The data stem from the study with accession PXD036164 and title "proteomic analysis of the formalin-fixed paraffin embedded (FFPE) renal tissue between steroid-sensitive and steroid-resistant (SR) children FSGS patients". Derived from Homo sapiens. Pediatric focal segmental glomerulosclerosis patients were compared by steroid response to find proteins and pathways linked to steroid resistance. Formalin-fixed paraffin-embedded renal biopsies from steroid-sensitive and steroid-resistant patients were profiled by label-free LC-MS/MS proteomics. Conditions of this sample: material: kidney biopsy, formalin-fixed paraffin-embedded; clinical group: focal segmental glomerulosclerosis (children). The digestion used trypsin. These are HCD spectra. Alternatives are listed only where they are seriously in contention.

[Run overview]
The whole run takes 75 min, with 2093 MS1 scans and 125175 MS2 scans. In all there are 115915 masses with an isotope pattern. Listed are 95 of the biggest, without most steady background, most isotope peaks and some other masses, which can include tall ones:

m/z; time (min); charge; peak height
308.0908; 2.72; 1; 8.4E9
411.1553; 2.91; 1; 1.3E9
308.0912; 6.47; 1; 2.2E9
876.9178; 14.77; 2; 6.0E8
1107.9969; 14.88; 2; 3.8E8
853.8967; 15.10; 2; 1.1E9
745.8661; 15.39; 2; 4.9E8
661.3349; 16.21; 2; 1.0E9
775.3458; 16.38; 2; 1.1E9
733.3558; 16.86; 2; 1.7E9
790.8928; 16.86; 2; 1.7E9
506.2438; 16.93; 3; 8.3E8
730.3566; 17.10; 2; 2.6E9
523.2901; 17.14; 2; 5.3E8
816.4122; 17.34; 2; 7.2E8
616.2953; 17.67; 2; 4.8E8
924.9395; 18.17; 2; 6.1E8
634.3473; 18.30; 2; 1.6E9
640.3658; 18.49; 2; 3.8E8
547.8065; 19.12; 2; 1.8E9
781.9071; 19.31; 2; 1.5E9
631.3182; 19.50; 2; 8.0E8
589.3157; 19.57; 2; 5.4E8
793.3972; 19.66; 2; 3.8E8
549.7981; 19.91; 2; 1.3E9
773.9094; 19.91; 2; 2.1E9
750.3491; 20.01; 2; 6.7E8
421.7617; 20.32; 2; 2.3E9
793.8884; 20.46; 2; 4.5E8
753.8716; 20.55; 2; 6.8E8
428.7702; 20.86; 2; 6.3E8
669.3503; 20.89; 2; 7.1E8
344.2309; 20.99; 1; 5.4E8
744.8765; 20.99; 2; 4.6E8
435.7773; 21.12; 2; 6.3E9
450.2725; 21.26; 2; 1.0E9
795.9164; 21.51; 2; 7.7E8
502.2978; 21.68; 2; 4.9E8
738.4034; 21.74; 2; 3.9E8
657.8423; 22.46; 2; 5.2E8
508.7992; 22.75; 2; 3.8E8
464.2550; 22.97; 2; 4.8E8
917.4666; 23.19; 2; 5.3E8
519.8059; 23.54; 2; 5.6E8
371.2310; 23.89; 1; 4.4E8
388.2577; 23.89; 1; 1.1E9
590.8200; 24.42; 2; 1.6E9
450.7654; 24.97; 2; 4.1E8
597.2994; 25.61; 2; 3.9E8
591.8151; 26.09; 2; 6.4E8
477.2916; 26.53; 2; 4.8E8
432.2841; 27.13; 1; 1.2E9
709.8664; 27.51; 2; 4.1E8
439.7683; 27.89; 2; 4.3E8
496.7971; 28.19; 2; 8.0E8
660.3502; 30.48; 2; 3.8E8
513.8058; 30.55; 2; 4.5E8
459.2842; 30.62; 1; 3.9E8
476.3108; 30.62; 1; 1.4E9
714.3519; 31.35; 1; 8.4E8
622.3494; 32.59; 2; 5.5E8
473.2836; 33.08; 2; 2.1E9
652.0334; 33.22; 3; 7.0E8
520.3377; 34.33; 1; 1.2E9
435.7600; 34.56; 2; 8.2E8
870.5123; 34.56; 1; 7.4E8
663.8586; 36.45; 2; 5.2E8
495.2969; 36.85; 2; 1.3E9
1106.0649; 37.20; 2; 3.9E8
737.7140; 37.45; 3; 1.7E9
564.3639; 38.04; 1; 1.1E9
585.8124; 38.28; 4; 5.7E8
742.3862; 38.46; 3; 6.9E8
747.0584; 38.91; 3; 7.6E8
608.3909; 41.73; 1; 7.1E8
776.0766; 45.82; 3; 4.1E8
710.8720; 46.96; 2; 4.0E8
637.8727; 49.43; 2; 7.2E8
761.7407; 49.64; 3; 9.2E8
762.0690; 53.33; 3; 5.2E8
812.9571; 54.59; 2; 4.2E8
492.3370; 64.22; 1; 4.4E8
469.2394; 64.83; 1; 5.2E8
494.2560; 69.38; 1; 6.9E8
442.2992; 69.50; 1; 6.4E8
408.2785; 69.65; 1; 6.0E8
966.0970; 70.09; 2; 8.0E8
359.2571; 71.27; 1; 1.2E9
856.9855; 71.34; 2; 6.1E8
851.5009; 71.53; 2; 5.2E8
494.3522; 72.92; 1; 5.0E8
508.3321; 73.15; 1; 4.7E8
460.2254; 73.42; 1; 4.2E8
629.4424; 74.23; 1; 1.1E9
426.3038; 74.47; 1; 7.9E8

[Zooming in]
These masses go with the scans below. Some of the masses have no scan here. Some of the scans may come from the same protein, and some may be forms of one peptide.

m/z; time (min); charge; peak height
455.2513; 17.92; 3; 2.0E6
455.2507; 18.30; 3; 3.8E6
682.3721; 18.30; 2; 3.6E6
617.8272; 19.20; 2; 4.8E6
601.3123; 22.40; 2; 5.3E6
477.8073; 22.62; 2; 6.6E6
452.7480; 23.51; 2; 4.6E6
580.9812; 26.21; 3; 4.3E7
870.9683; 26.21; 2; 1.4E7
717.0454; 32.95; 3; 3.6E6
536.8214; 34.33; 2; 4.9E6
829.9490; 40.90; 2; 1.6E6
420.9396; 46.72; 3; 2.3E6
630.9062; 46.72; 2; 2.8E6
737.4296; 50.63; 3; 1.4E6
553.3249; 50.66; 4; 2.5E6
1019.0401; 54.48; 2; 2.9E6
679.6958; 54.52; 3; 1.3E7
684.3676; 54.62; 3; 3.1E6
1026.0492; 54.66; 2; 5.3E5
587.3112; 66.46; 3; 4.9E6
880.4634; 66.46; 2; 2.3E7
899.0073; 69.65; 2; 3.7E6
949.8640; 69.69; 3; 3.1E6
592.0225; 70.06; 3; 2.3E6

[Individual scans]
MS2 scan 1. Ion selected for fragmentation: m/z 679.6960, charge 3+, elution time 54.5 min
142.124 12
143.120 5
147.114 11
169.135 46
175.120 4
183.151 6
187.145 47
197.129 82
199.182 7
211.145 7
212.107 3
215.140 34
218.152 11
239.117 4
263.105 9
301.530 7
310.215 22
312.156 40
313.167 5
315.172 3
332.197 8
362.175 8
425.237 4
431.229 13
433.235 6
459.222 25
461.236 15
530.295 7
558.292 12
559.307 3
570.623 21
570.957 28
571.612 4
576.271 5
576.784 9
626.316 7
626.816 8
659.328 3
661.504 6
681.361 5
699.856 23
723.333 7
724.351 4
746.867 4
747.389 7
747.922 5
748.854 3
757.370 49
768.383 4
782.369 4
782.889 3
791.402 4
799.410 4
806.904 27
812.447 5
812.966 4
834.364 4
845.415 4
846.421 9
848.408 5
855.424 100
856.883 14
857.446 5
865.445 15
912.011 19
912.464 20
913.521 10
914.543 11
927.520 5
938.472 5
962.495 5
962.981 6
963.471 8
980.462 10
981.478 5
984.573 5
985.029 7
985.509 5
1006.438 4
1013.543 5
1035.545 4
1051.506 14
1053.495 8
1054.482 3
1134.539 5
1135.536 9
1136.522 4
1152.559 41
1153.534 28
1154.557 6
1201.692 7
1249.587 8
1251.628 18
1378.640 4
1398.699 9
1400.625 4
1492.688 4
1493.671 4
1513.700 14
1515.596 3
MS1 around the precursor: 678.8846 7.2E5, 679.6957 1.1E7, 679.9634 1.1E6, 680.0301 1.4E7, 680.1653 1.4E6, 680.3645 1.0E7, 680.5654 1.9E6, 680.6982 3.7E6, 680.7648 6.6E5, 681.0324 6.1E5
Assignment: ITLPVDFVTADK[Methyl]FDENAK (highly likely, 90%)
From: Phosphoglycerate kinase 1 (PGK1, P00558)
Peak annotations: 855.424 = y15^2+ | 197.129 = b2-H2O | 757.370 = y13^2+ | 187.145 = a2 | 1152.559 = y10 | 312.156 = int PVD | 215.140 = b2 | 570.957 = y15^3+ 13C | 806.904 = y14^2+ | 699.856 = y12^2+ | 310.215 = b3-H2O | 570.623 = y15^3+ | 1251.628 = y11 | 461.236 = y4 | 865.445 = y7 | 1051.506 = y9 | 1513.700 = y13 | 558.292 = int PVDFV | 218.152 = y2 | 147.114 = y1 | 980.462 = y8 | 1135.536 = y10-NH3 | 1398.699 = y12 | 846.421 = y15-H2O^2+ | 263.105 = int DF | 576.784 = y10^2+ | 362.175 = y6^2+ | 626.816 = y11^2+ 13C | 332.197 = y3 | 626.316 = y11^2+ | 211.145 = int LP | 723.333 = y6 | 183.151 = int LP-CO | 433.235 = y7^2+ | 848.408 = y7-NH3 | 1134.539 = y10-H2O | 962.495 = y17^2+ | 576.271 = y5 | 748.854 = y13-NH3^2+ | 315.172 = y3-NH3

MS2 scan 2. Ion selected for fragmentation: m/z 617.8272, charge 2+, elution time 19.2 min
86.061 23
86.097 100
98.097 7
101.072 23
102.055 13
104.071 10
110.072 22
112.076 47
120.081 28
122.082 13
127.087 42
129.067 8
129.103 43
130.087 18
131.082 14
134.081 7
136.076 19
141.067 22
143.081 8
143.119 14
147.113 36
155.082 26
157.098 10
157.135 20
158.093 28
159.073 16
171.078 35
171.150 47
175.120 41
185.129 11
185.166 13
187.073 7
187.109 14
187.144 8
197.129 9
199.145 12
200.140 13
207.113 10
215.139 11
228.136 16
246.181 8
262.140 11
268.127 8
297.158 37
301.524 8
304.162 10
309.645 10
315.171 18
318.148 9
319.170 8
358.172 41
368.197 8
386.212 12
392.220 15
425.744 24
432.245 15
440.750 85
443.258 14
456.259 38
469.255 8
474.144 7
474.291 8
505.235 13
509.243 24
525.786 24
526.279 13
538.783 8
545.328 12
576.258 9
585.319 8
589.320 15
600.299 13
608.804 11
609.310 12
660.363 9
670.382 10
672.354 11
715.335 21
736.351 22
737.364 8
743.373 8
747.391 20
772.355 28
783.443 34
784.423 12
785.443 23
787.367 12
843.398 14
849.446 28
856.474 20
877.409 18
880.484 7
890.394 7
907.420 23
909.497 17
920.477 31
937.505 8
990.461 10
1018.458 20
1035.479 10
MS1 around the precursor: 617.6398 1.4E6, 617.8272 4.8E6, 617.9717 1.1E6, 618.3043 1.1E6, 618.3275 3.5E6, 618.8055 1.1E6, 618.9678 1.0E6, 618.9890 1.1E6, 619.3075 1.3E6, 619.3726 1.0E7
Assignment: GTK[Formyl]ALM[Oxidation]DEVVK (highly likely, 90%)
From: Phosphoglycerate kinase 1 (PGK1, P00558)
Peak annotations: 86.097 = imm L/I | 129.103 = y1-H2O | 297.158 = b3-H2O | 147.113 = y1 | 920.477 = y8 | 849.446 = y7 | 785.443 = y7-CH4SO | 736.351 = y6 | 141.067 = b2-H2O | 856.474 = y8-CH4SO | 130.087 = y1-NH3 | 315.171 = b3 | 589.320 = y5 | 131.082 = a2 | 102.055 = imm E | 609.310 = parent-NH3^2+ | 672.354 = y6-CH4SO | 246.181 = y2 | 368.197 = b4-H2O | 474.291 = y4 | 538.783 = y9^2+ | 890.394 = b8

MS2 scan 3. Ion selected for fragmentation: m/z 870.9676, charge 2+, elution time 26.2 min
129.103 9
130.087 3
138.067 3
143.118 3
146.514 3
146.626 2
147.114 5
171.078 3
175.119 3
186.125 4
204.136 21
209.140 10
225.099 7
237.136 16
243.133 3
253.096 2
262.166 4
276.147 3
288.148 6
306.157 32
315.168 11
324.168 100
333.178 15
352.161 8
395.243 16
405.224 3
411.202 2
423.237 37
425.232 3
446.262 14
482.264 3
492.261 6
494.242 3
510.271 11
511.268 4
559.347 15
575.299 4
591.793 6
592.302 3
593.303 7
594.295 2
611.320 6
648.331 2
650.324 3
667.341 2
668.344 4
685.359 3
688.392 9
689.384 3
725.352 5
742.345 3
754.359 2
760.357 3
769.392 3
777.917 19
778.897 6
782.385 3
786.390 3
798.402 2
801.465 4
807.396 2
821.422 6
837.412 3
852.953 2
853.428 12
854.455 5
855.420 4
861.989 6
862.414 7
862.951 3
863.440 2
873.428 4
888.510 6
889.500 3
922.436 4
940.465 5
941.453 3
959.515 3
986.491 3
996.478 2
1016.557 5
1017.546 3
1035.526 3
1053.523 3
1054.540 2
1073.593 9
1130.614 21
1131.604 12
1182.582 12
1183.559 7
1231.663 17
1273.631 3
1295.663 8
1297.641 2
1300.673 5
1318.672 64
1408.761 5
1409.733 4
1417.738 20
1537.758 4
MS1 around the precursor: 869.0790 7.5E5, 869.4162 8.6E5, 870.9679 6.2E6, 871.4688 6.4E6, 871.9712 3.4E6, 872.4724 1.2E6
Assignment: VSHVSTGGGASLELLEGK (almost certain, 99%)
From: Phosphoglycerate kinase 1 (PGK1, P00558) (or a close relative)
Peak annotations: 324.168 = b3 | 1318.672 = y14 | 423.237 = b4 | 306.157 = b3-H2O | 204.136 = y2 | 1130.614 = y12 | 1417.738 = y15 | 777.917 = y16^2+ | 1231.663 = y13 | 395.243 = a4 | 237.136 = int HV | 333.178 = y3 | 559.347 = y5 | 446.262 = y4 | 1182.582 = b13 | 853.428 = b10 | 315.168 = y3-H2O | 510.271 = b5 | 209.140 = int HV-CO | 688.392 = y6 | 129.103 = y1-H2O | 1073.593 = y11 | 1295.663 = b14 | 225.099 = int SH | 593.303 = b6-H2O | 821.422 = y17^2+ | 888.510 = y8 | 611.320 = b6 | 591.793 = b13^2+ | 492.261 = b5-H2O | 1016.557 = y10 | 940.465 = b11 | 147.114 = y1 | 1408.761 = b15 | 725.352 = b8 | 1300.673 = y14-H2O | 668.344 = b7 | 186.125 = y2-H2O | 801.465 = y7 | 922.436 = b11-H2O | 1035.526 = b12-H2O | 782.385 = b9 | 650.324 = b7-H2O | 769.392 = b16^2+ | 405.224 = b4-H2O | 130.087 = y1-NH3 | 243.133 = int LE | 1053.523 = b12 | 411.202 = int SHVS | 648.331 = b14^2+

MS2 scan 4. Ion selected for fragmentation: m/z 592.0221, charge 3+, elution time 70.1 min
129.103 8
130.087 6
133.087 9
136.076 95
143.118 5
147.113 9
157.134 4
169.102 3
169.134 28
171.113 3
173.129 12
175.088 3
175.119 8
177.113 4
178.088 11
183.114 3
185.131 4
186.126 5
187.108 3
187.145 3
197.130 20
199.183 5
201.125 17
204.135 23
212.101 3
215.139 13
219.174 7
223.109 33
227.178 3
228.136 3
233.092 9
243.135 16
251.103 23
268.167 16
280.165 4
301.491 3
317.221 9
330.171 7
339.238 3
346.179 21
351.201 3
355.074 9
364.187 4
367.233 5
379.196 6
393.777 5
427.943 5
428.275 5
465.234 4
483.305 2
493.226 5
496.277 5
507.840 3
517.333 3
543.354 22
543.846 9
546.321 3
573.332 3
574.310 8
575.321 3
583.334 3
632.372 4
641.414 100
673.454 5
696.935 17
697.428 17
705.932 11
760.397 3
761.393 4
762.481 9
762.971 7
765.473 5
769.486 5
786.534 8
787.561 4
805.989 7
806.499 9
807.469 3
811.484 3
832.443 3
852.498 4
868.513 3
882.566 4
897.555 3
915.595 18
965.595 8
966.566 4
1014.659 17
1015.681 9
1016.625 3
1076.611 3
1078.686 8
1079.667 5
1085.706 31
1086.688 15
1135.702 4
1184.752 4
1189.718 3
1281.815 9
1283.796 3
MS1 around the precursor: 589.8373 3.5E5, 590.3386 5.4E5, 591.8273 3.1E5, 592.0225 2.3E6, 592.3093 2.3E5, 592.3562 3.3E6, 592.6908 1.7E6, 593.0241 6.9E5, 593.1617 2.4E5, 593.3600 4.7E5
Assignment: YSLEPVAVELK[Dimethyl]SLLGK (highly likely, 90%)
From: Phosphoglycerate kinase 1 (PGK1, P00558)
Peak annotations: 641.414 = y12^2+ | 136.076 = imm Y | 223.109 = a2 | 1085.706 = y10 | 169.134 = int PV-CO | 204.135 = y2 | 251.103 = b2 | 543.354 = y10^2+ | 346.179 = b3-H2O | 197.130 = int PV | 915.595 = y8 | 696.935 = y13-H2O^2+ | 697.428 = y13-NH3^2+ | 201.125 = int SL | 1014.659 = y9 | 268.167 = int PVA | 243.135 = int LE | 215.139 = int LE-CO | 173.129 = int SL-CO | 705.932 = y13^2+ | 1281.815 = y12 | 762.481 = y14^2+ | 233.092 = b2-H2O | 317.221 = y3 | 147.113 = y1 | 129.103 = y1-H2O | 786.534 = y7 | 805.989 = y15^2+ | 130.087 = y1-NH3 | 496.277 = int PVAVE | 673.454 = y6 | 393.777 = y7^2+ | 493.226 = b4 | 186.126 = y2-H2O | 367.233 = int PVAV | 143.118 = int VA-CO | 199.183 = int LL-CO | 1184.752 = y11 | 465.234 = a4 | 364.187 = b3 | 171.113 = int VA | 183.114 = int SL-H2O | 187.108 = y2-NH3 | 760.397 = b7 | 227.178 = int LL | 517.333 = y5 | 507.840 = y9^2+

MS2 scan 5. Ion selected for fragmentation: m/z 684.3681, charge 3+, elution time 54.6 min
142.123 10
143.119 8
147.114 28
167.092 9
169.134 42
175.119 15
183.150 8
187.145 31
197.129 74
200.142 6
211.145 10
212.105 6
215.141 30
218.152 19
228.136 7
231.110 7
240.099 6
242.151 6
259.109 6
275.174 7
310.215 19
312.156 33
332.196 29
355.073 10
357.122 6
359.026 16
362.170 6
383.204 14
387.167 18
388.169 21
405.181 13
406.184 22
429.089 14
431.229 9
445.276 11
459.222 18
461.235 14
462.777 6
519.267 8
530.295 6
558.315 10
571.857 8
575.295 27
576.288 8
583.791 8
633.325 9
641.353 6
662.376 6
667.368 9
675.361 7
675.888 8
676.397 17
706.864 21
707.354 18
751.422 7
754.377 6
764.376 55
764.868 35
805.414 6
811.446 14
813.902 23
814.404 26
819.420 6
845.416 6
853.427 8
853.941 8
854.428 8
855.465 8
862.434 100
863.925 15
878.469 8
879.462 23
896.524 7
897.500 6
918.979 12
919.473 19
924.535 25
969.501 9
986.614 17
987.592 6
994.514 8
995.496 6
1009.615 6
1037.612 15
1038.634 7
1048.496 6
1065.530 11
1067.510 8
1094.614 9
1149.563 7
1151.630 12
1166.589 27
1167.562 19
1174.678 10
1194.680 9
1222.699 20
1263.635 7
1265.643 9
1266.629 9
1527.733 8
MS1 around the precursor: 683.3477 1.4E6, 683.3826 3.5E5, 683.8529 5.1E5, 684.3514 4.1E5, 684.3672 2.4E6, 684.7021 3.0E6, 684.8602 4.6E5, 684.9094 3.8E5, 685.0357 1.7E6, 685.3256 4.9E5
Against scan 1, this peptide measures about 14.02 Da heavier. Recurring here: scan 1's b2, y1, y2, y3, y4 and y6^2+. Shifted by that mass, divided by the ion's charge: that scan's y7 to 879.462, y9 to 1065.530, y10 to 1166.589, y10^2+ to 583.791, y11 to 1265.643.
Assignment: ITLPVDFVTADK[Dimethyl]FDENAK (highly likely, 85%)
From: Phosphoglycerate kinase 1 (PGK1, P00558)
Peak annotations: 862.434 = y15^2+ | 197.129 = b2-H2O | 764.376 = y13^2+ | 312.156 = int PVD | 187.145 = a2 | 215.141 = b2 | 332.196 = y3 | 147.114 = y1 | 1166.589 = y10 | 575.295 = y15^3+ | 814.404 = y14^2+ 13C | 813.902 = y14^2+ | 879.462 = y7 | 706.864 = y12^2+ | 310.215 = b3-H2O | 218.152 = y2 | 919.473 = y16^2+ 13C | 461.235 = y4 | 918.979 = y16^2+ | 1065.530 = y9 | 211.145 = int LP | 1265.643 = y11 | 431.229 = y7-H2O^2+ | 633.325 = y11^2+ | 969.501 = y17^2+ | 583.791 = y10^2+ | 853.427 = y15-H2O^2+ | 183.150 = int LP-CO | 1527.733 = y13 | 1149.563 = y10-NH3 | 1048.496 = y9-NH3 | 362.170 = y6^2+ | 200.142 = y2-H2O

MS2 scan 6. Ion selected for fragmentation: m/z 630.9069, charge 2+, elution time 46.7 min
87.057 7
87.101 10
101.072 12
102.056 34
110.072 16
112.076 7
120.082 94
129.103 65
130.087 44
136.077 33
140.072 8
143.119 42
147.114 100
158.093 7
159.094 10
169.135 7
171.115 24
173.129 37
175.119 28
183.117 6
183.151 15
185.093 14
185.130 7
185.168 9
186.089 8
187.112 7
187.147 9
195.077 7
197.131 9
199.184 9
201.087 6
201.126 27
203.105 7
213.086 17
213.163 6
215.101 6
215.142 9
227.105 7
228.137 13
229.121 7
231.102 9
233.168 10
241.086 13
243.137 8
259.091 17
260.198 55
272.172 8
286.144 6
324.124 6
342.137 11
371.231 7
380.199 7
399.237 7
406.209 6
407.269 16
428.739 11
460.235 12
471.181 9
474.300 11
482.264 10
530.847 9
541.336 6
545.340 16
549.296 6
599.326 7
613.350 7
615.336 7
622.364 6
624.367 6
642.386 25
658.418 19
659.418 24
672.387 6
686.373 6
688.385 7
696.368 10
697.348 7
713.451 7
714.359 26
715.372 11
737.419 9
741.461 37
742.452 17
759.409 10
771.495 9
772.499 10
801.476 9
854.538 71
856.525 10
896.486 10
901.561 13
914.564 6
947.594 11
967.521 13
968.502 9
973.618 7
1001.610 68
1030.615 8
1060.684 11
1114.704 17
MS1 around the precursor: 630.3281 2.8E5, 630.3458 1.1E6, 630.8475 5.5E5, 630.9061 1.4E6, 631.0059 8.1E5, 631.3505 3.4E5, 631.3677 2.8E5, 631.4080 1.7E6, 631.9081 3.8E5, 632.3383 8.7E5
Assignment: SLLGK[Dimethyl]DVLFLK (highly likely, 85%)
From: Phosphoglycerate kinase 1 (PGK1, P00558) (or a close relative)
Peak annotations: 147.114 = y1 | 120.082 = imm F | 854.538 = b8 | 1001.610 = b9 | 129.103 = y1-H2O | 260.198 = y2 | 130.087 = y1-NH3 | 143.119 = int LG-CO | 741.461 = b7 | 173.129 = a2 | 201.126 = b2 | 642.386 = b6 | 171.115 = int LG | 1114.704 = b10 | 407.269 = y3 | 1060.684 = y9 | 947.594 = y8 | 474.300 = y8^2+ | 530.847 = y9^2+ | 185.168 = int VL-CO | 973.618 = a9 | 371.231 = b4 | 624.367 = b6-H2O | 213.163 = int VL | 183.117 = b2-H2O

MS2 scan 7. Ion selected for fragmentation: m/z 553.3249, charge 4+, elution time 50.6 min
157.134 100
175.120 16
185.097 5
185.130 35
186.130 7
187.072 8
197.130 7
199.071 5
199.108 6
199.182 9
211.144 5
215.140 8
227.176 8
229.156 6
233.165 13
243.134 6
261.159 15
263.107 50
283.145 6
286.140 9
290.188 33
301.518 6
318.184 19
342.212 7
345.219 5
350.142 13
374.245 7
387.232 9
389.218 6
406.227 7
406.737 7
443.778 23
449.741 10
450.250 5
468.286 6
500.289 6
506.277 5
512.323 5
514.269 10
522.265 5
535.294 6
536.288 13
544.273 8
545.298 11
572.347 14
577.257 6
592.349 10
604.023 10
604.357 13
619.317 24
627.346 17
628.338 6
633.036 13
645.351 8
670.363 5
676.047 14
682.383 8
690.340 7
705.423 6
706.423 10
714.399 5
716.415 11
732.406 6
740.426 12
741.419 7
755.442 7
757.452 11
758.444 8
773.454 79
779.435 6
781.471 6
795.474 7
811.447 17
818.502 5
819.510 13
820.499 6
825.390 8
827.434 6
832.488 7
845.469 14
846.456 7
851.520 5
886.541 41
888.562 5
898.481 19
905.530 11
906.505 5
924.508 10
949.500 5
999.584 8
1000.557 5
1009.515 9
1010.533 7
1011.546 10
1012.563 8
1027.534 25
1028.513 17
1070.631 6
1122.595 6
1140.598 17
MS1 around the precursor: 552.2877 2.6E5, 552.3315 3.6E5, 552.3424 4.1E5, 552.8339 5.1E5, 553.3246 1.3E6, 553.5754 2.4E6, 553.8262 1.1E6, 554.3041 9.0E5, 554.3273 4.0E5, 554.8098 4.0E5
Assignment: ALESPERPFLAILGGAK[Dimethyl]VADK (less likely, 30%); alternatively ALESPERPFLAILGGAKVADK[Dimethyl] (less likely, 5%)
Same sequence; the site is what is uncertain.
From: Phosphoglycerate kinase 1 (PGK1, P00558), if the peptide is right
Peak annotations (top candidate): 157.134 = a2 | 773.454 = y8 | 886.541 = y9 | 185.130 = b2 | 1027.534 = b9 | 443.778 = y9^2+ | 1140.598 = b10 | 676.047 = y19^3+ | 604.357 = y17^3+ 13C | 633.036 = y18^3+ | 905.530 = y17^2+ | 604.023 = y17^3+ | 514.269 = b9^2+ | 1009.515 = b9-H2O | 286.140 = int VAD | 387.232 = y8^2+ | 755.442 = y8-H2O | 1122.595 = b10-H2O | 705.423 = y14-H2O^2+

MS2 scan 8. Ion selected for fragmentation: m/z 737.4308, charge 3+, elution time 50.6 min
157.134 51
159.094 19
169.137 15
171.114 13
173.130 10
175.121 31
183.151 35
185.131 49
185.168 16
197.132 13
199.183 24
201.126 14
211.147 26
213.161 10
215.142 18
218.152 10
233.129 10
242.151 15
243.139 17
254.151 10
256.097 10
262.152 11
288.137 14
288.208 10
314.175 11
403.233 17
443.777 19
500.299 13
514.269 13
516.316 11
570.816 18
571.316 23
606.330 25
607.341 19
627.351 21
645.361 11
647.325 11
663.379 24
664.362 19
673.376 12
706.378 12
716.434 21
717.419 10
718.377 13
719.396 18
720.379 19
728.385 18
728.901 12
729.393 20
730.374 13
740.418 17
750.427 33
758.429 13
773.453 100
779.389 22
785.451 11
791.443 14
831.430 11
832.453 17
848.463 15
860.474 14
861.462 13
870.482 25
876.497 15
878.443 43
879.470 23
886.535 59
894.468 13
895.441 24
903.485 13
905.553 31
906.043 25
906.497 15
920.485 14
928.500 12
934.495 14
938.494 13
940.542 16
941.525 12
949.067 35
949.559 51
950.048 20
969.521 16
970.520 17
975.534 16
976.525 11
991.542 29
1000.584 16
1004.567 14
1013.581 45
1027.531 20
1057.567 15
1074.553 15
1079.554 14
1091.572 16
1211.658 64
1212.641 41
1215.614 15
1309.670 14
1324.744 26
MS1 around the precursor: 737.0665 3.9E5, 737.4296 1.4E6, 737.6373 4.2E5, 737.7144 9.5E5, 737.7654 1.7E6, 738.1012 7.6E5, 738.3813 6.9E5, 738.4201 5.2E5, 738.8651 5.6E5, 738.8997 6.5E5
Assignment: ALESPERPFLAILGGAK[Dimethyl]VADK (less likely, 25%); alternatively ALESPERPFLAILGGAKVADK[Dimethyl] (less likely, 10%)
Same sequence; the site is what is uncertain.
From: Phosphoglycerate kinase 1 (PGK1, P00558), if the peptide is right
Peak annotations (top candidate): 773.453 = y8 | 1211.658 = b11 | 886.535 = y9 | 157.134 = a2 | 185.131 = b2 | 1013.581 = y19^2+ | 949.067 = y18^2+ | 905.553 = y17^2+ | 1324.744 = b12 | 606.330 = b11^2+ | 571.316 = b10^2+ 13C | 716.434 = y7 | 1027.531 = b9 | 443.777 = y9^2+ | 570.816 = b10^2+ | 740.418 = int PERPFL | 940.542 = y18-NH3^2+ | 1004.567 = y19-H2O^2+ | 514.269 = b9^2+ | 314.175 = b3

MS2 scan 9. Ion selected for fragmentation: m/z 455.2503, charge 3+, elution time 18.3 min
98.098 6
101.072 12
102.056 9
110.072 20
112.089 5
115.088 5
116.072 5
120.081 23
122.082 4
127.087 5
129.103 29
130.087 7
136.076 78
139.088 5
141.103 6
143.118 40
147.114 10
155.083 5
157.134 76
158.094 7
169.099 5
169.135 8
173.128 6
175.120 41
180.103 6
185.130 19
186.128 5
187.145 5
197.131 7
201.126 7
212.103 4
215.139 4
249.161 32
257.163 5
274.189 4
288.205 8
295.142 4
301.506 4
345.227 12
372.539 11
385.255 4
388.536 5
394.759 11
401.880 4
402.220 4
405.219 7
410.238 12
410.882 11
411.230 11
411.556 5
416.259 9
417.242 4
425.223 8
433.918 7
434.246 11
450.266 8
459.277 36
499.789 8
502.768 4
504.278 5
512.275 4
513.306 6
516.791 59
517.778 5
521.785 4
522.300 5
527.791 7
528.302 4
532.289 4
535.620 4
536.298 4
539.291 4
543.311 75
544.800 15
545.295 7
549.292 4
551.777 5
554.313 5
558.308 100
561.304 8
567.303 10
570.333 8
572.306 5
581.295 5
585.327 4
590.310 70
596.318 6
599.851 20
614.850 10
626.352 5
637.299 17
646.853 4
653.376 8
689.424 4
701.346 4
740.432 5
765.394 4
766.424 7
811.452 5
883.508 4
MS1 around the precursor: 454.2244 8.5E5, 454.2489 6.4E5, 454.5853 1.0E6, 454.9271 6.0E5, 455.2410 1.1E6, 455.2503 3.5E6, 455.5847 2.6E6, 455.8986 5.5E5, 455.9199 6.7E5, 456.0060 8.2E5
Assignment: ALM[Oxidation]DEVVK[Dimethyl]ATSR (highly likely, 85%)
From: Phosphoglycerate kinase 1 (PGK1, P00558)
Peak annotations: 558.308 = y10-CH4SO^2+ | 157.134 = a2 | 590.310 = y10^2+ | 516.791 = y9^2+ | 175.120 = y1 | 459.277 = y8^2+ | 185.130 = b2 | 394.759 = y7^2+ | 614.850 = y11-CH4SO^2+ | 102.056 = imm E | 433.918 = parent-CH4SO^3+ | 158.094 = y1-NH3 | 112.089 = imm R-NH3 | 646.853 = y11^2+

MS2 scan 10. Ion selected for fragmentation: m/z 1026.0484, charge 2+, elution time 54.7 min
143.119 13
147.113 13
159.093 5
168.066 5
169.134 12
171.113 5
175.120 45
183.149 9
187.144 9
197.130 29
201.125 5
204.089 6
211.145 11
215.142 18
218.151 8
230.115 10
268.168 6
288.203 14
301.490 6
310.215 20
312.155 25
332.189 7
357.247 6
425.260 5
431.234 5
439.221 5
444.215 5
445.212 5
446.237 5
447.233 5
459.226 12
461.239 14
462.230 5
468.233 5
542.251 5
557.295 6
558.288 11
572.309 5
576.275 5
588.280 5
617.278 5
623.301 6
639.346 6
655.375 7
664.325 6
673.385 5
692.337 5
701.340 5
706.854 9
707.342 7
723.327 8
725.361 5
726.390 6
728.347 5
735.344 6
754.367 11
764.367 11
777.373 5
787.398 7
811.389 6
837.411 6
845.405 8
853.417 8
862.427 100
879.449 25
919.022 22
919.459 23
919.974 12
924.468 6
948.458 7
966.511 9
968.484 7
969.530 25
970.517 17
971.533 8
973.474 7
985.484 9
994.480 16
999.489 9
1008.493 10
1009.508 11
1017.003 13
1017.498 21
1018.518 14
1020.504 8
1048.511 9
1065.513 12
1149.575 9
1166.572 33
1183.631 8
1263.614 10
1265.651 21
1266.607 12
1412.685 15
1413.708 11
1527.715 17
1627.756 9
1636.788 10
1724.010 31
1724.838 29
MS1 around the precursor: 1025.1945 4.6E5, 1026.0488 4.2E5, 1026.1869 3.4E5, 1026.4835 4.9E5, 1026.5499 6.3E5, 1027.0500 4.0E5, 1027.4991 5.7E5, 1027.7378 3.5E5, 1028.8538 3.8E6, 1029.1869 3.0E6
The same neutral mass as scan 5, in a different charge state and at about the same time. Shared peaks include scan 5's y7, y9, y10, y11, y12^2+, y13, y13^2+ and y15^2+.
Assignment: ITLPVDFVTADK[Dimethyl]FDENAK (highly likely, 90%)
From: Phosphoglycerate kinase 1 (PGK1, P00558)
Peak annotations: 862.427 = y15^2+ | 1166.572 = y10 | 197.130 = b2-H2O | 312.155 = int PVD | 879.449 = y7 | 1265.651 = y11 | 310.215 = b3-H2O | 215.142 = b2 | 1527.715 = y13 | 994.480 = y8 | 1412.685 = y12 | 461.239 = y4 | 147.113 = y1 | 1065.513 = y9 | 558.288 = int PVDFV | 764.367 = y13^2+ | 1048.511 = y9-NH3 | 187.144 = a2 | 706.854 = y12^2+ | 218.151 = y2 | 853.417 = y15-H2O^2+ | 723.327 = y6 | 787.398 = b14-NH3^2+ | 332.189 = y3 | 201.125 = y2-NH3 | 444.215 = y4-NH3

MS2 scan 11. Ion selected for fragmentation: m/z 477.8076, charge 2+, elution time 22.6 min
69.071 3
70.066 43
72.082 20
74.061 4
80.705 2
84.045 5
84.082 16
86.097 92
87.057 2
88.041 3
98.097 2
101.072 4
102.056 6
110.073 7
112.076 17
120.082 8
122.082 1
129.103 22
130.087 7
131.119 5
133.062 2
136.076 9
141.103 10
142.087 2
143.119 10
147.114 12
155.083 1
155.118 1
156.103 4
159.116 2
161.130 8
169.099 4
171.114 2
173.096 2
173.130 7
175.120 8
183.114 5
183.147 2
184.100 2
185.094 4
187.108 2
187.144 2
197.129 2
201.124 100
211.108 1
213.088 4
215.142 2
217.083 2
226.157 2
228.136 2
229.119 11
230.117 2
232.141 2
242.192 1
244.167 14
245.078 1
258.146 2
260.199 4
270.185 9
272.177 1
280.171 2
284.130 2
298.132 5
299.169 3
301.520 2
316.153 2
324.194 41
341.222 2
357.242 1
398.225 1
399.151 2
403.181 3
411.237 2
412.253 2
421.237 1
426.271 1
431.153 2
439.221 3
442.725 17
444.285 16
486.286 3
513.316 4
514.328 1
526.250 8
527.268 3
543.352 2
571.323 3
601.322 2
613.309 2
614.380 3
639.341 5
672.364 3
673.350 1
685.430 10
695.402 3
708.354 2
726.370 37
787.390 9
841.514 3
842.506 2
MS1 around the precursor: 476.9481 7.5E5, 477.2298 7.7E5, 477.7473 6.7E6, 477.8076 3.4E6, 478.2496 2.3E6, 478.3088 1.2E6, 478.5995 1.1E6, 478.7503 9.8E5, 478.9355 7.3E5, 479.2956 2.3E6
Assignment: IK[Formyl]AAVPSIK (more likely than not, 70%); alternatively [Formyl]-IKAAVPSIK (less likely, 20%)
Same sequence; the site is what is uncertain.
From: Phosphoglycerate kinase 1 (PGK1, P00558)
Peak annotations (top candidate): 86.097 = imm L/I | 70.066 = imm P | 324.194 = b3-NH3 | 129.103 = y1-H2O | 72.082 = imm V | 444.285 = y4 | 84.082 = imm K-NH3 | 147.114 = y1 | 685.430 = y7 | 270.185 = b2 | 130.087 = y1-NH3 | 260.199 = y2 | 695.402 = b7 | 841.514 = y8 | 614.380 = y6 | 341.222 = b3 | 543.352 = y5 | 412.253 = b4 | 426.271 = y4-H2O | 272.177 = y5^2+ | 242.192 = a2

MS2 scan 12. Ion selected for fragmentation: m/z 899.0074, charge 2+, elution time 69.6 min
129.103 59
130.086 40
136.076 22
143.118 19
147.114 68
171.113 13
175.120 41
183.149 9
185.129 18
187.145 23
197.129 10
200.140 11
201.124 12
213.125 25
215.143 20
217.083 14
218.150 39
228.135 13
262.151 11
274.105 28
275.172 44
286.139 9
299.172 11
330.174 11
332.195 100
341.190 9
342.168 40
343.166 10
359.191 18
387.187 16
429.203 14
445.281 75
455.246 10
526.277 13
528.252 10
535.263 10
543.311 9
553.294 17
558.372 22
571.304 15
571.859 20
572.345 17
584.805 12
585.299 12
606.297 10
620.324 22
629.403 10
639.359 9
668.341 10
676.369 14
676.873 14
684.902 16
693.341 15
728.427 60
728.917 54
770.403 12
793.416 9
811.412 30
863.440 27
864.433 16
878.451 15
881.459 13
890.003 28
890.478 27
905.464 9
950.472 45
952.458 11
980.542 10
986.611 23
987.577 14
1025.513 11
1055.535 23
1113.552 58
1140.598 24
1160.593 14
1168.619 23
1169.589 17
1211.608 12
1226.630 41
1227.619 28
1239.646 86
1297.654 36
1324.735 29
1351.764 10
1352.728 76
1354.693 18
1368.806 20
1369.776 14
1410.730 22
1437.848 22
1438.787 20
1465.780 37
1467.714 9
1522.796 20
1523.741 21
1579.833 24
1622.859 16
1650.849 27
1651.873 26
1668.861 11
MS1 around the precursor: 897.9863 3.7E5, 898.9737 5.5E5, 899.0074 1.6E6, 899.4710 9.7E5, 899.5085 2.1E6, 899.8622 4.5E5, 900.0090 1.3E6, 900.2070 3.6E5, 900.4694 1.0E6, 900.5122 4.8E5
Assignment: [Formyl]-ALESPERPFLAILGGAK (highly likely, 85%)
From: Phosphoglycerate kinase 1 (PGK1, P00558)
Peak annotations: 332.195 = y4 | 1239.646 = b11 | 1352.728 = b12 | 445.281 = y5 | 147.114 = y1 | 728.427 = y14^2+ | 129.103 = y1-H2O | 275.172 = y3 | 342.168 = b3 | 130.086 = y1-NH3 | 218.150 = y2 | 811.412 = b7 | 1324.735 = a12 | 890.003 = parent-H2O^2+ | 890.478 = parent-NH3^2+ | 213.125 = b2 | 1579.833 = b15 | 986.611 = y10 | 1168.619 = b10 | 1055.535 = b9 | 558.372 = y6 | 620.324 = b11^2+ | 1437.848 = y14-H2O | 571.859 = y11^2+ | 1438.787 = y14-NH3 | 1368.806 = y13 | 143.118 = int LG-CO | 185.129 = a2 | 684.902 = y13^2+ | 676.873 = b12^2+ | 429.203 = b4 | 217.083 = int ES | 171.113 = int LG | 228.135 = int LGG | 201.124 = y2-NH3 | 584.805 = b10^2+ | 299.172 = int LGGA | 200.140 = y2-H2O | 1351.764 = y13-NH3 | 629.403 = y7 | 668.341 = b12-NH3^2+

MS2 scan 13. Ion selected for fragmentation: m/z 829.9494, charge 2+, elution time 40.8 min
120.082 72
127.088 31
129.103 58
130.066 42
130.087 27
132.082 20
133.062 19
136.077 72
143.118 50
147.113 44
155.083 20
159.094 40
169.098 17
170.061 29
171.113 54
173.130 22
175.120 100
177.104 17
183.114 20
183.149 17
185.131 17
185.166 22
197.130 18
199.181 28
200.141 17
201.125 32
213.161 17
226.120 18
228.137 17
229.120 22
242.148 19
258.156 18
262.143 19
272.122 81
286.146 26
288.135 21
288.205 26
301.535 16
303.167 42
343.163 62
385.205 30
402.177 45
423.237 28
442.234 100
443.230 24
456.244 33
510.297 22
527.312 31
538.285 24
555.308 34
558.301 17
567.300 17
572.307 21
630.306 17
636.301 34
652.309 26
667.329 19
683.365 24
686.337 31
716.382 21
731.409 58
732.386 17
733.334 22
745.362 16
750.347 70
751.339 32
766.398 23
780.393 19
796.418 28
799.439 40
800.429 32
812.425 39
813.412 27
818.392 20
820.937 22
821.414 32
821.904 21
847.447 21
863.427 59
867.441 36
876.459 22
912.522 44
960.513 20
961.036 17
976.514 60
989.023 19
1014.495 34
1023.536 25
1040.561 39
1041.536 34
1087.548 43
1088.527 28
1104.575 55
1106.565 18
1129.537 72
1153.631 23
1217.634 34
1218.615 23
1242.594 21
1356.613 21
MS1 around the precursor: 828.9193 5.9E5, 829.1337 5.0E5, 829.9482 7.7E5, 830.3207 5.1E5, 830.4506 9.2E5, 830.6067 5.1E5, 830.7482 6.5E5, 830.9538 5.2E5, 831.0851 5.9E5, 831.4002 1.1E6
Assignment: VADK[Formyl]IQLINNM[Oxidation]LDK (highly likely, 90%)
From: Phosphoglycerate kinase 1 (PGK1, P00558)
Peak annotations: 442.234 = b4 | 750.347 = y6 | 343.163 = int ADK[Formyl] | 976.514 = y8 | 863.427 = y7 | 129.103 = y1-H2O | 1104.575 = y9 | 171.113 = b2 | 143.118 = a2 | 912.522 = y8-CH4SO | 147.113 = y1 | 1087.548 = y9-NH3 | 1217.634 = y10 | 555.308 = b5 | 636.301 = y5 | 456.244 = int ADK[Formyl]I | 821.414 = parent-NH3^2+ | 130.087 = y1-NH3 | 683.365 = b6 | 538.285 = b5-NH3 | 820.937 = parent-H2O^2+ | 572.307 = y5-CH4SO | 262.143 = y2 | 780.393 = y13^2+

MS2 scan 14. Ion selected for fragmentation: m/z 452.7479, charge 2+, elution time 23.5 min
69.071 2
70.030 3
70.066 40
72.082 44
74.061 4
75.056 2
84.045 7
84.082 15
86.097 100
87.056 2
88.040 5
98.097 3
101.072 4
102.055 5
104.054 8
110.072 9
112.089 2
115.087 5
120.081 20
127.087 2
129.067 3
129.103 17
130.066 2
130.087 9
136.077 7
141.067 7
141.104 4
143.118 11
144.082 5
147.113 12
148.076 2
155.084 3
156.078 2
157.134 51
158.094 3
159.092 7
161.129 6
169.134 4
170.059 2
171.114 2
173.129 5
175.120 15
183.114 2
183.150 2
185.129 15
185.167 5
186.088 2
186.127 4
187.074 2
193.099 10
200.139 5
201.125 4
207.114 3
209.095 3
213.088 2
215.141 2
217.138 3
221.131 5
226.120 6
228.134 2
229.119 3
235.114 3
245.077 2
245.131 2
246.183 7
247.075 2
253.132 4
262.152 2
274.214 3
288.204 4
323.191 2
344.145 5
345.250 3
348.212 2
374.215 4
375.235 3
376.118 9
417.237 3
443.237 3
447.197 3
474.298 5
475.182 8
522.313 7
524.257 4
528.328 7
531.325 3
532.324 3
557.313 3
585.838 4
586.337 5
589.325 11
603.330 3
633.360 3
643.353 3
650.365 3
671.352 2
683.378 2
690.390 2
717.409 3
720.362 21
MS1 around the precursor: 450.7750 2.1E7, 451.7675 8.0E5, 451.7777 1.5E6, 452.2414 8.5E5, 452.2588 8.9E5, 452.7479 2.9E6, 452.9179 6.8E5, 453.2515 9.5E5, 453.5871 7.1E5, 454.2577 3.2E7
Relative to scan 2, this peptide measures about 330.16 Da lighter. Recurring here: that scan's y1, y2, y4 and y5.
Assignment: ALMDEVVK (almost certain, 99%)
From: Phosphoglycerate kinase 1 (PGK1, P00558)
Peak annotations: 86.097 = imm L/I | 157.134 = a2 | 72.082 = imm V | 720.362 = y6 | 129.103 = y1-H2O | 185.129 = b2 | 84.082 = imm K-NH3 | 147.113 = y1 | 589.325 = y5 | 130.087 = y1-NH3 | 376.118 = int MDE | 104.054 = imm M | 84.045 = imm E-H2O | 246.183 = y2 | 102.055 = imm E | 474.298 = y4 | 344.145 = int DEV | 88.040 = imm D | 201.125 = int EV-CO | 217.138 = int LM-CO | 345.250 = y3 | 229.119 = int EV | 245.077 = int DE | 245.131 = int LM | 247.075 = int MD

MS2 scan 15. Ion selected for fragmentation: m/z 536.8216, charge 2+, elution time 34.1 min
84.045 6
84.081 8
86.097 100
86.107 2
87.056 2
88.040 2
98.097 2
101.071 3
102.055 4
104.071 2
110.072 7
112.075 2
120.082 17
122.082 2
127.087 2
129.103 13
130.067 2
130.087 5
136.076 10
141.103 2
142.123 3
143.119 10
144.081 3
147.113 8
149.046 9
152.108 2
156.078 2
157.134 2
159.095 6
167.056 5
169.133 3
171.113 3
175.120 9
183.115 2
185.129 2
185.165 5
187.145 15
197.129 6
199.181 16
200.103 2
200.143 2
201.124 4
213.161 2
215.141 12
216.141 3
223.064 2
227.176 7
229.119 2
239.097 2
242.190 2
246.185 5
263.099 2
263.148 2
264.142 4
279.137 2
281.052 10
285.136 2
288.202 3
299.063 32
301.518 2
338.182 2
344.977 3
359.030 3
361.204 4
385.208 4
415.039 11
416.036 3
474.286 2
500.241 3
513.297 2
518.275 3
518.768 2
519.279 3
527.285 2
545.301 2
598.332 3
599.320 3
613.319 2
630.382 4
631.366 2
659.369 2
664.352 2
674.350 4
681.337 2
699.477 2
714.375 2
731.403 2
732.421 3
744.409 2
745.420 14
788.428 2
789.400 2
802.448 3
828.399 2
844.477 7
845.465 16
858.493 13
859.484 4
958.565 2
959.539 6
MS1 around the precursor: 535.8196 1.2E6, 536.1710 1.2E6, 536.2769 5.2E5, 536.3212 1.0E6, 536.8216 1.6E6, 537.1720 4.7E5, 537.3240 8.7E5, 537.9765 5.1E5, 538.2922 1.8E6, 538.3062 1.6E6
Assignment: LTLDK[Formyl]LDVK (highly likely, 90%)
From: Phosphoglycerate kinase 1 (PGK1, P00558)
Peak annotations: 86.097 = imm L/I | 187.145 = a2 | 745.420 = y6 | 129.103 = y1-H2O | 858.493 = y7 | 215.141 = b2 | 84.081 = imm K-NH3 | 147.113 = y1 | 197.129 = b2-H2O | 959.539 = y8 | 246.185 = y2 | 130.087 = y1-NH3 | 361.204 = y3 | 630.382 = y5 | 385.208 = int LDK[Formyl] | 88.040 = imm D | 474.286 = y4

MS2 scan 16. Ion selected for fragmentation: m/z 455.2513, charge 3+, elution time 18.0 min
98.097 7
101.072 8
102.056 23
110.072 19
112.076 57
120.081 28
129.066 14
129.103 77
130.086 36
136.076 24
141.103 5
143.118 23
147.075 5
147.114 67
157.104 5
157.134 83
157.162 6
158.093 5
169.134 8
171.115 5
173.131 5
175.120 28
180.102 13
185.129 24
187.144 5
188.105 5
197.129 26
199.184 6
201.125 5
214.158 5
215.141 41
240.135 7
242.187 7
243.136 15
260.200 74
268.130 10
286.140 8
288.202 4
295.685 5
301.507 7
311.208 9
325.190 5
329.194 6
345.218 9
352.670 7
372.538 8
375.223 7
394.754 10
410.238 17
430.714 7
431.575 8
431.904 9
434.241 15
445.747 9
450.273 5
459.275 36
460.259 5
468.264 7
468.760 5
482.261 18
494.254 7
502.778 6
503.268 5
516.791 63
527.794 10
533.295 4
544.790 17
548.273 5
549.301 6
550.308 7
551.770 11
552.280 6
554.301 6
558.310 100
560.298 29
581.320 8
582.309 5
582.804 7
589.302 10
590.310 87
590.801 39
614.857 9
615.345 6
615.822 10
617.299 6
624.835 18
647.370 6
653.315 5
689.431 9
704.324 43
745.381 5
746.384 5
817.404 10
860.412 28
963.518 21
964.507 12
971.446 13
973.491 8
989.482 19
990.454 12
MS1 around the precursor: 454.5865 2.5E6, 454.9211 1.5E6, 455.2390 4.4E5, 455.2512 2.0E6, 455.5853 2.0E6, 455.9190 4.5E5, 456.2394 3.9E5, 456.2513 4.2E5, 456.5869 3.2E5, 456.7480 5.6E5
Same precursor as scan 9 and at about the same time. The peaks in common include scan 9's b2, y1, y7^2+, y8^2+, y9^2+ and y10^2+.
Assignment: ALM[Oxidation]DEVVK[Dimethyl]ATSR (highly likely, 90%)
From: Phosphoglycerate kinase 1 (PGK1, P00558)
Peak annotations: 558.310 = y10-CH4SO^2+ | 590.310 = y10^2+ | 157.134 = a2 | 516.791 = y9^2+ | 459.275 = y8^2+ | 175.120 = y1 | 185.129 = b2 | 102.056 = imm E | 434.241 = y4 | 394.754 = y7^2+ | 345.218 = y6^2+ | 689.431 = y6 | 158.093 = y1-NH3 | 450.273 = y8-H2O^2+ | 295.685 = y5^2+

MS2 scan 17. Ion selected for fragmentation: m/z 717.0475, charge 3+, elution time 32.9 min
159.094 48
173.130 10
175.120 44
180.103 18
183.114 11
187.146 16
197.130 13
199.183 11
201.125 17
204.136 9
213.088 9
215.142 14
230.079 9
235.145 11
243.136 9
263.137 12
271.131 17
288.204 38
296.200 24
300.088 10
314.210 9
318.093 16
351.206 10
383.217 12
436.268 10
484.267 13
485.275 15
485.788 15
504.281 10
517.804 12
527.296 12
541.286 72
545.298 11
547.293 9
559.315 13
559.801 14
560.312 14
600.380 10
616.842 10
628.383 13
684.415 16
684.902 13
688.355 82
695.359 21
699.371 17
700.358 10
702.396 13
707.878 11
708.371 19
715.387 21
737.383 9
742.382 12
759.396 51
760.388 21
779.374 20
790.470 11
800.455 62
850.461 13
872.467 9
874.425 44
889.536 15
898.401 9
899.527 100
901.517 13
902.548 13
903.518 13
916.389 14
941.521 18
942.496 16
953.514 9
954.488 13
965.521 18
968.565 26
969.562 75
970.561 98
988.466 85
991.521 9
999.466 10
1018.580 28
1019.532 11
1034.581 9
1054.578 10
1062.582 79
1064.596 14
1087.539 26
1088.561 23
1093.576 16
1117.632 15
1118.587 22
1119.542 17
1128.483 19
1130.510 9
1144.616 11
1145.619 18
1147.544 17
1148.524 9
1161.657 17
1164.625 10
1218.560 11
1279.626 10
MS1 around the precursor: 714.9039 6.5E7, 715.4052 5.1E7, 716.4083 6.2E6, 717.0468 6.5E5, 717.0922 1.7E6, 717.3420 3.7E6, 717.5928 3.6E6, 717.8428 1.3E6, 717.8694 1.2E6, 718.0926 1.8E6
Assignment: ASLSK[Dimethyl]LGDVYVNDAFGTAHR (more likely than not, 65%)
From: Phosphoglycerate kinase 1 (PGK1, P00558) (or a close relative), if the peptide is right
Peak annotations: 899.527 = b9 | 988.466 = y9 | 688.355 = y6 | 1062.582 = b10 | 541.286 = y5 | 800.455 = b8 | 759.396 = y7 | 175.120 = y1 | 874.425 = y8 | 1087.539 = y10 | 1161.657 = b11 | 484.267 = y4 | 383.217 = y3 | 1144.616 = b11-NH3

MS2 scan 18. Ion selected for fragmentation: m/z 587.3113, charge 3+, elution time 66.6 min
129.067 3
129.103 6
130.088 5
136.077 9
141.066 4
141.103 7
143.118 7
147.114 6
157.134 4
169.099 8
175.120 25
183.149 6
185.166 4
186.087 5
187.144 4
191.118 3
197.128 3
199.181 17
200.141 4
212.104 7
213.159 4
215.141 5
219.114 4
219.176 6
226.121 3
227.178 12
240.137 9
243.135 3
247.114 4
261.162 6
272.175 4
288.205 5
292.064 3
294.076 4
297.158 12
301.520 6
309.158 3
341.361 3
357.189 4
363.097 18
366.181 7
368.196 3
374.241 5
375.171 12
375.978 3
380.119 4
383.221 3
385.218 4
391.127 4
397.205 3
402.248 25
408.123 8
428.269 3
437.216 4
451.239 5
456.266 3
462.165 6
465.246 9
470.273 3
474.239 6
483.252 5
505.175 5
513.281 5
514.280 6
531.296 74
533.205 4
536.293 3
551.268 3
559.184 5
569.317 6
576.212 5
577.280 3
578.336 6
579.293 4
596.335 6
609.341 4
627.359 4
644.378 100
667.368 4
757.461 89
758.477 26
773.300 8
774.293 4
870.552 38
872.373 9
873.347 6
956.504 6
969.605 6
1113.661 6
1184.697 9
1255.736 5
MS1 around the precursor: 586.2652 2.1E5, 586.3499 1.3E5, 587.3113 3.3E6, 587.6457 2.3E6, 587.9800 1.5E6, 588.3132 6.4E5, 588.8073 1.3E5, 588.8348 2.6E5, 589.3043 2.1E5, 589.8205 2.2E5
Assignment: AC[Trioxidation]ANPAAGSVILLENLR (highly likely, 85%)
From: Phosphoglycerate kinase 1 (PGK1, P00558)
Peak annotations: 644.378 = y5 | 757.461 = y6 | 531.296 = y4 | 870.552 = y7 | 402.248 = y3 | 175.120 = y1 | 199.181 = int IL-CO | 297.158 = int PAAG | 227.178 = int IL | 240.137 = int PAA | 1184.697 = y11 | 872.373 = b10-H2O | 408.123 = b4 | 169.099 = int PA | 773.300 = b9-H2O | 212.104 = int NP | 141.103 = int PA-CO | 969.605 = y8 | 1113.661 = y10 | 873.347 = b10-NH3 | 576.212 = b6 | 505.175 = b5 | 186.087 = int AN | 288.205 = y2 | 559.184 = b6-NH3 | 513.281 = y4-H2O | 1255.736 = y12 | 215.141 = int LE-CO | 627.359 = y5-NH3 | 294.076 = b3 | 385.218 = y3-NH3 | 243.135 = int LE | 129.067 = int AG

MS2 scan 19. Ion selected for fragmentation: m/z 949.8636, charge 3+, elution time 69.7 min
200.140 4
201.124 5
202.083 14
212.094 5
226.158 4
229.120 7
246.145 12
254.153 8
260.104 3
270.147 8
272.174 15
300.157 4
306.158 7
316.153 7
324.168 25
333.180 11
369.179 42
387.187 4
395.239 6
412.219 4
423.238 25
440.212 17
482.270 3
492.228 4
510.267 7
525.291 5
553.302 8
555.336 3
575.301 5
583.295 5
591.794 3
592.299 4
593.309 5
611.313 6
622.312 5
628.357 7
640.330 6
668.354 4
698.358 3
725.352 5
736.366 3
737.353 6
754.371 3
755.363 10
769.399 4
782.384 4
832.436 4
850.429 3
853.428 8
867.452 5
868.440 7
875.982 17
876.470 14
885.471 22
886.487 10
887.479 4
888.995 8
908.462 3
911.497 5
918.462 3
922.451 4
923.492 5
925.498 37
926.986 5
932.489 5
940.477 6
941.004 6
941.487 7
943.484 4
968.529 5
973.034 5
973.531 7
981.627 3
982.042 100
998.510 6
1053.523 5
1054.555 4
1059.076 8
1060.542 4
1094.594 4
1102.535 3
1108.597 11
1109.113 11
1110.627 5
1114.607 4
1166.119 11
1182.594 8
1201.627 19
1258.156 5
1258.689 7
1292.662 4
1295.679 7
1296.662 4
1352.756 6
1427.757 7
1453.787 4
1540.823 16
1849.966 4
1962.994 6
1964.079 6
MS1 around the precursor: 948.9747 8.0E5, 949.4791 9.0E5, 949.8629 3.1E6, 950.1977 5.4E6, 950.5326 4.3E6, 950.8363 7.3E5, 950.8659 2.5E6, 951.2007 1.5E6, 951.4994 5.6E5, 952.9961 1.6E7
Relative to scan 3, the neutral mass is about 1106.65 Da heavier. Shared peaks include that scan's b8, b9, b10, b12, b13, b13^2+, b14 and b16^2+.
Assignment: VSHVSTGGGASLELLEGK[Dimethyl]VLPGVDALSNI (highly likely, 85%)
From: Phosphoglycerate kinase 1 (PGK1, P00558)
Peak annotations: 982.042 = b20^2+ | 369.179 = int PGVD | 925.498 = b19^2+ | 324.168 = b3 | 423.238 = b4 | 885.471 = y9 | 1201.627 = b25^2+ | 875.982 = b18^2+ | 440.212 = int PGVDA | 202.083 = int SN | 246.145 = y2 | 333.180 = y3 | 1166.119 = b24^2+ | 1108.597 = b23^2+ | 553.302 = int PGVDAL | 853.428 = b10 | 1059.076 = b22^2+ | 888.995 = y17-H2O^2+ | 1182.594 = b13 | 229.120 = y2-NH3 | 510.267 = b5 | 316.153 = y3-NH3 | 1295.679 = b14 | 973.531 = b20-NH3^2+ | 868.440 = y9-NH3 | 306.158 = b6^2+ | 611.313 = b6 | 395.239 = a4 | 973.034 = b20-H2O^2+ | 867.452 = y9-H2O | 1053.523 = b12 | 593.309 = b6-H2O | 201.124 = int SL | 1110.627 = y23-NH3^2+ | 725.352 = b8 | 922.451 = b11-H2O | 300.157 = int LEG | 387.187 = int DALS | 1849.966 = b19 | 592.299 = b13^2+ 13C | 769.399 = b16^2+ | 782.384 = b9 | 482.270 = a5 | 591.794 = b13^2+

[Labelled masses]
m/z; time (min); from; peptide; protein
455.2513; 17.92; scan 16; ALM[Oxidation]DEVVK[Dimethyl]ATSR; PGK1
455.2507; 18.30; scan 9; ALM[Oxidation]DEVVK[Dimethyl]ATSR; PGK1
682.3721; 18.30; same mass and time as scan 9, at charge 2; ALM[Oxidation]DEVVK[Dimethyl]ATSR; PGK1
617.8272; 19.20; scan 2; GTK[Formyl]ALM[Oxidation]DEVVK; PGK1
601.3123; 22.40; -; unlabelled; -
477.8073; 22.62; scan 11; IK[Formyl]AAVPSIK (site uncertain); PGK1
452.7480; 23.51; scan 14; ALMDEVVK; PGK1
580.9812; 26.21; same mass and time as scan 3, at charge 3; VSHVSTGGGASLELLEGK; PGK1 (or a close relative)
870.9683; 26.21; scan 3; VSHVSTGGGASLELLEGK; PGK1 (or a close relative)
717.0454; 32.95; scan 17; ASLSK[Dimethyl]LGDVYVNDAFGTAHR (uncertain); PGK1 (or a close relative), if the peptide is right
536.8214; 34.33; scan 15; LTLDK[Formyl]LDVK; PGK1
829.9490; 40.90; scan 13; VADK[Formyl]IQLINNM[Oxidation]LDK; PGK1
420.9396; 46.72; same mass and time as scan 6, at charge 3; SLLGK[Dimethyl]DVLFLK; PGK1 (or a close relative)
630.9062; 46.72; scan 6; SLLGK[Dimethyl]DVLFLK; PGK1 (or a close relative)
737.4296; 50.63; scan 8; ALESPERPFLAILGGAK[Dimethyl]VADK (only a guess); PGK1, if the peptide is right
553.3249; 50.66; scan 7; ALESPERPFLAILGGAK[Dimethyl]VADK (only a guess); PGK1, if the peptide is right
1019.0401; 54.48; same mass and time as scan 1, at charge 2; ITLPVDFVTADK[Methyl]FDENAK; PGK1
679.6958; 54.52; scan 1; ITLPVDFVTADK[Methyl]FDENAK; PGK1
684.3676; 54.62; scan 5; ITLPVDFVTADK[Dimethyl]FDENAK; PGK1
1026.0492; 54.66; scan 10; ITLPVDFVTADK[Dimethyl]FDENAK; PGK1
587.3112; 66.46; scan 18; AC[Trioxidation]ANPAAGSVILLENLR; PGK1
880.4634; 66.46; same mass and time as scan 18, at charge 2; AC[Trioxidation]ANPAAGSVILLENLR; PGK1
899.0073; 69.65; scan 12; [Formyl]-ALESPERPFLAILGGAK; PGK1
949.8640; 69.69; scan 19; VSHVSTGGGASLELLEGK[Dimethyl]VLPGVDALSNI; PGK1
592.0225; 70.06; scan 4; YSLEPVAVELK[Dimethyl]SLLGK; PGK1

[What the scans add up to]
- Scans 1, 2, 3, 4, 5, 6, 9, 10, 11, 12, 13, 14, 15, 16, 18 and 19: 13 peptides of Phosphoglycerate kinase 1 (PGK1, P00558). These scans cover residues 7-15, 40-48, 76-97, 107-123, 200-230, 280-297, 351-365 and 389-417 of its 417 residues. 2 of the peptides could also come from a close relative. Scans 7, 8 and 17 may belong here too.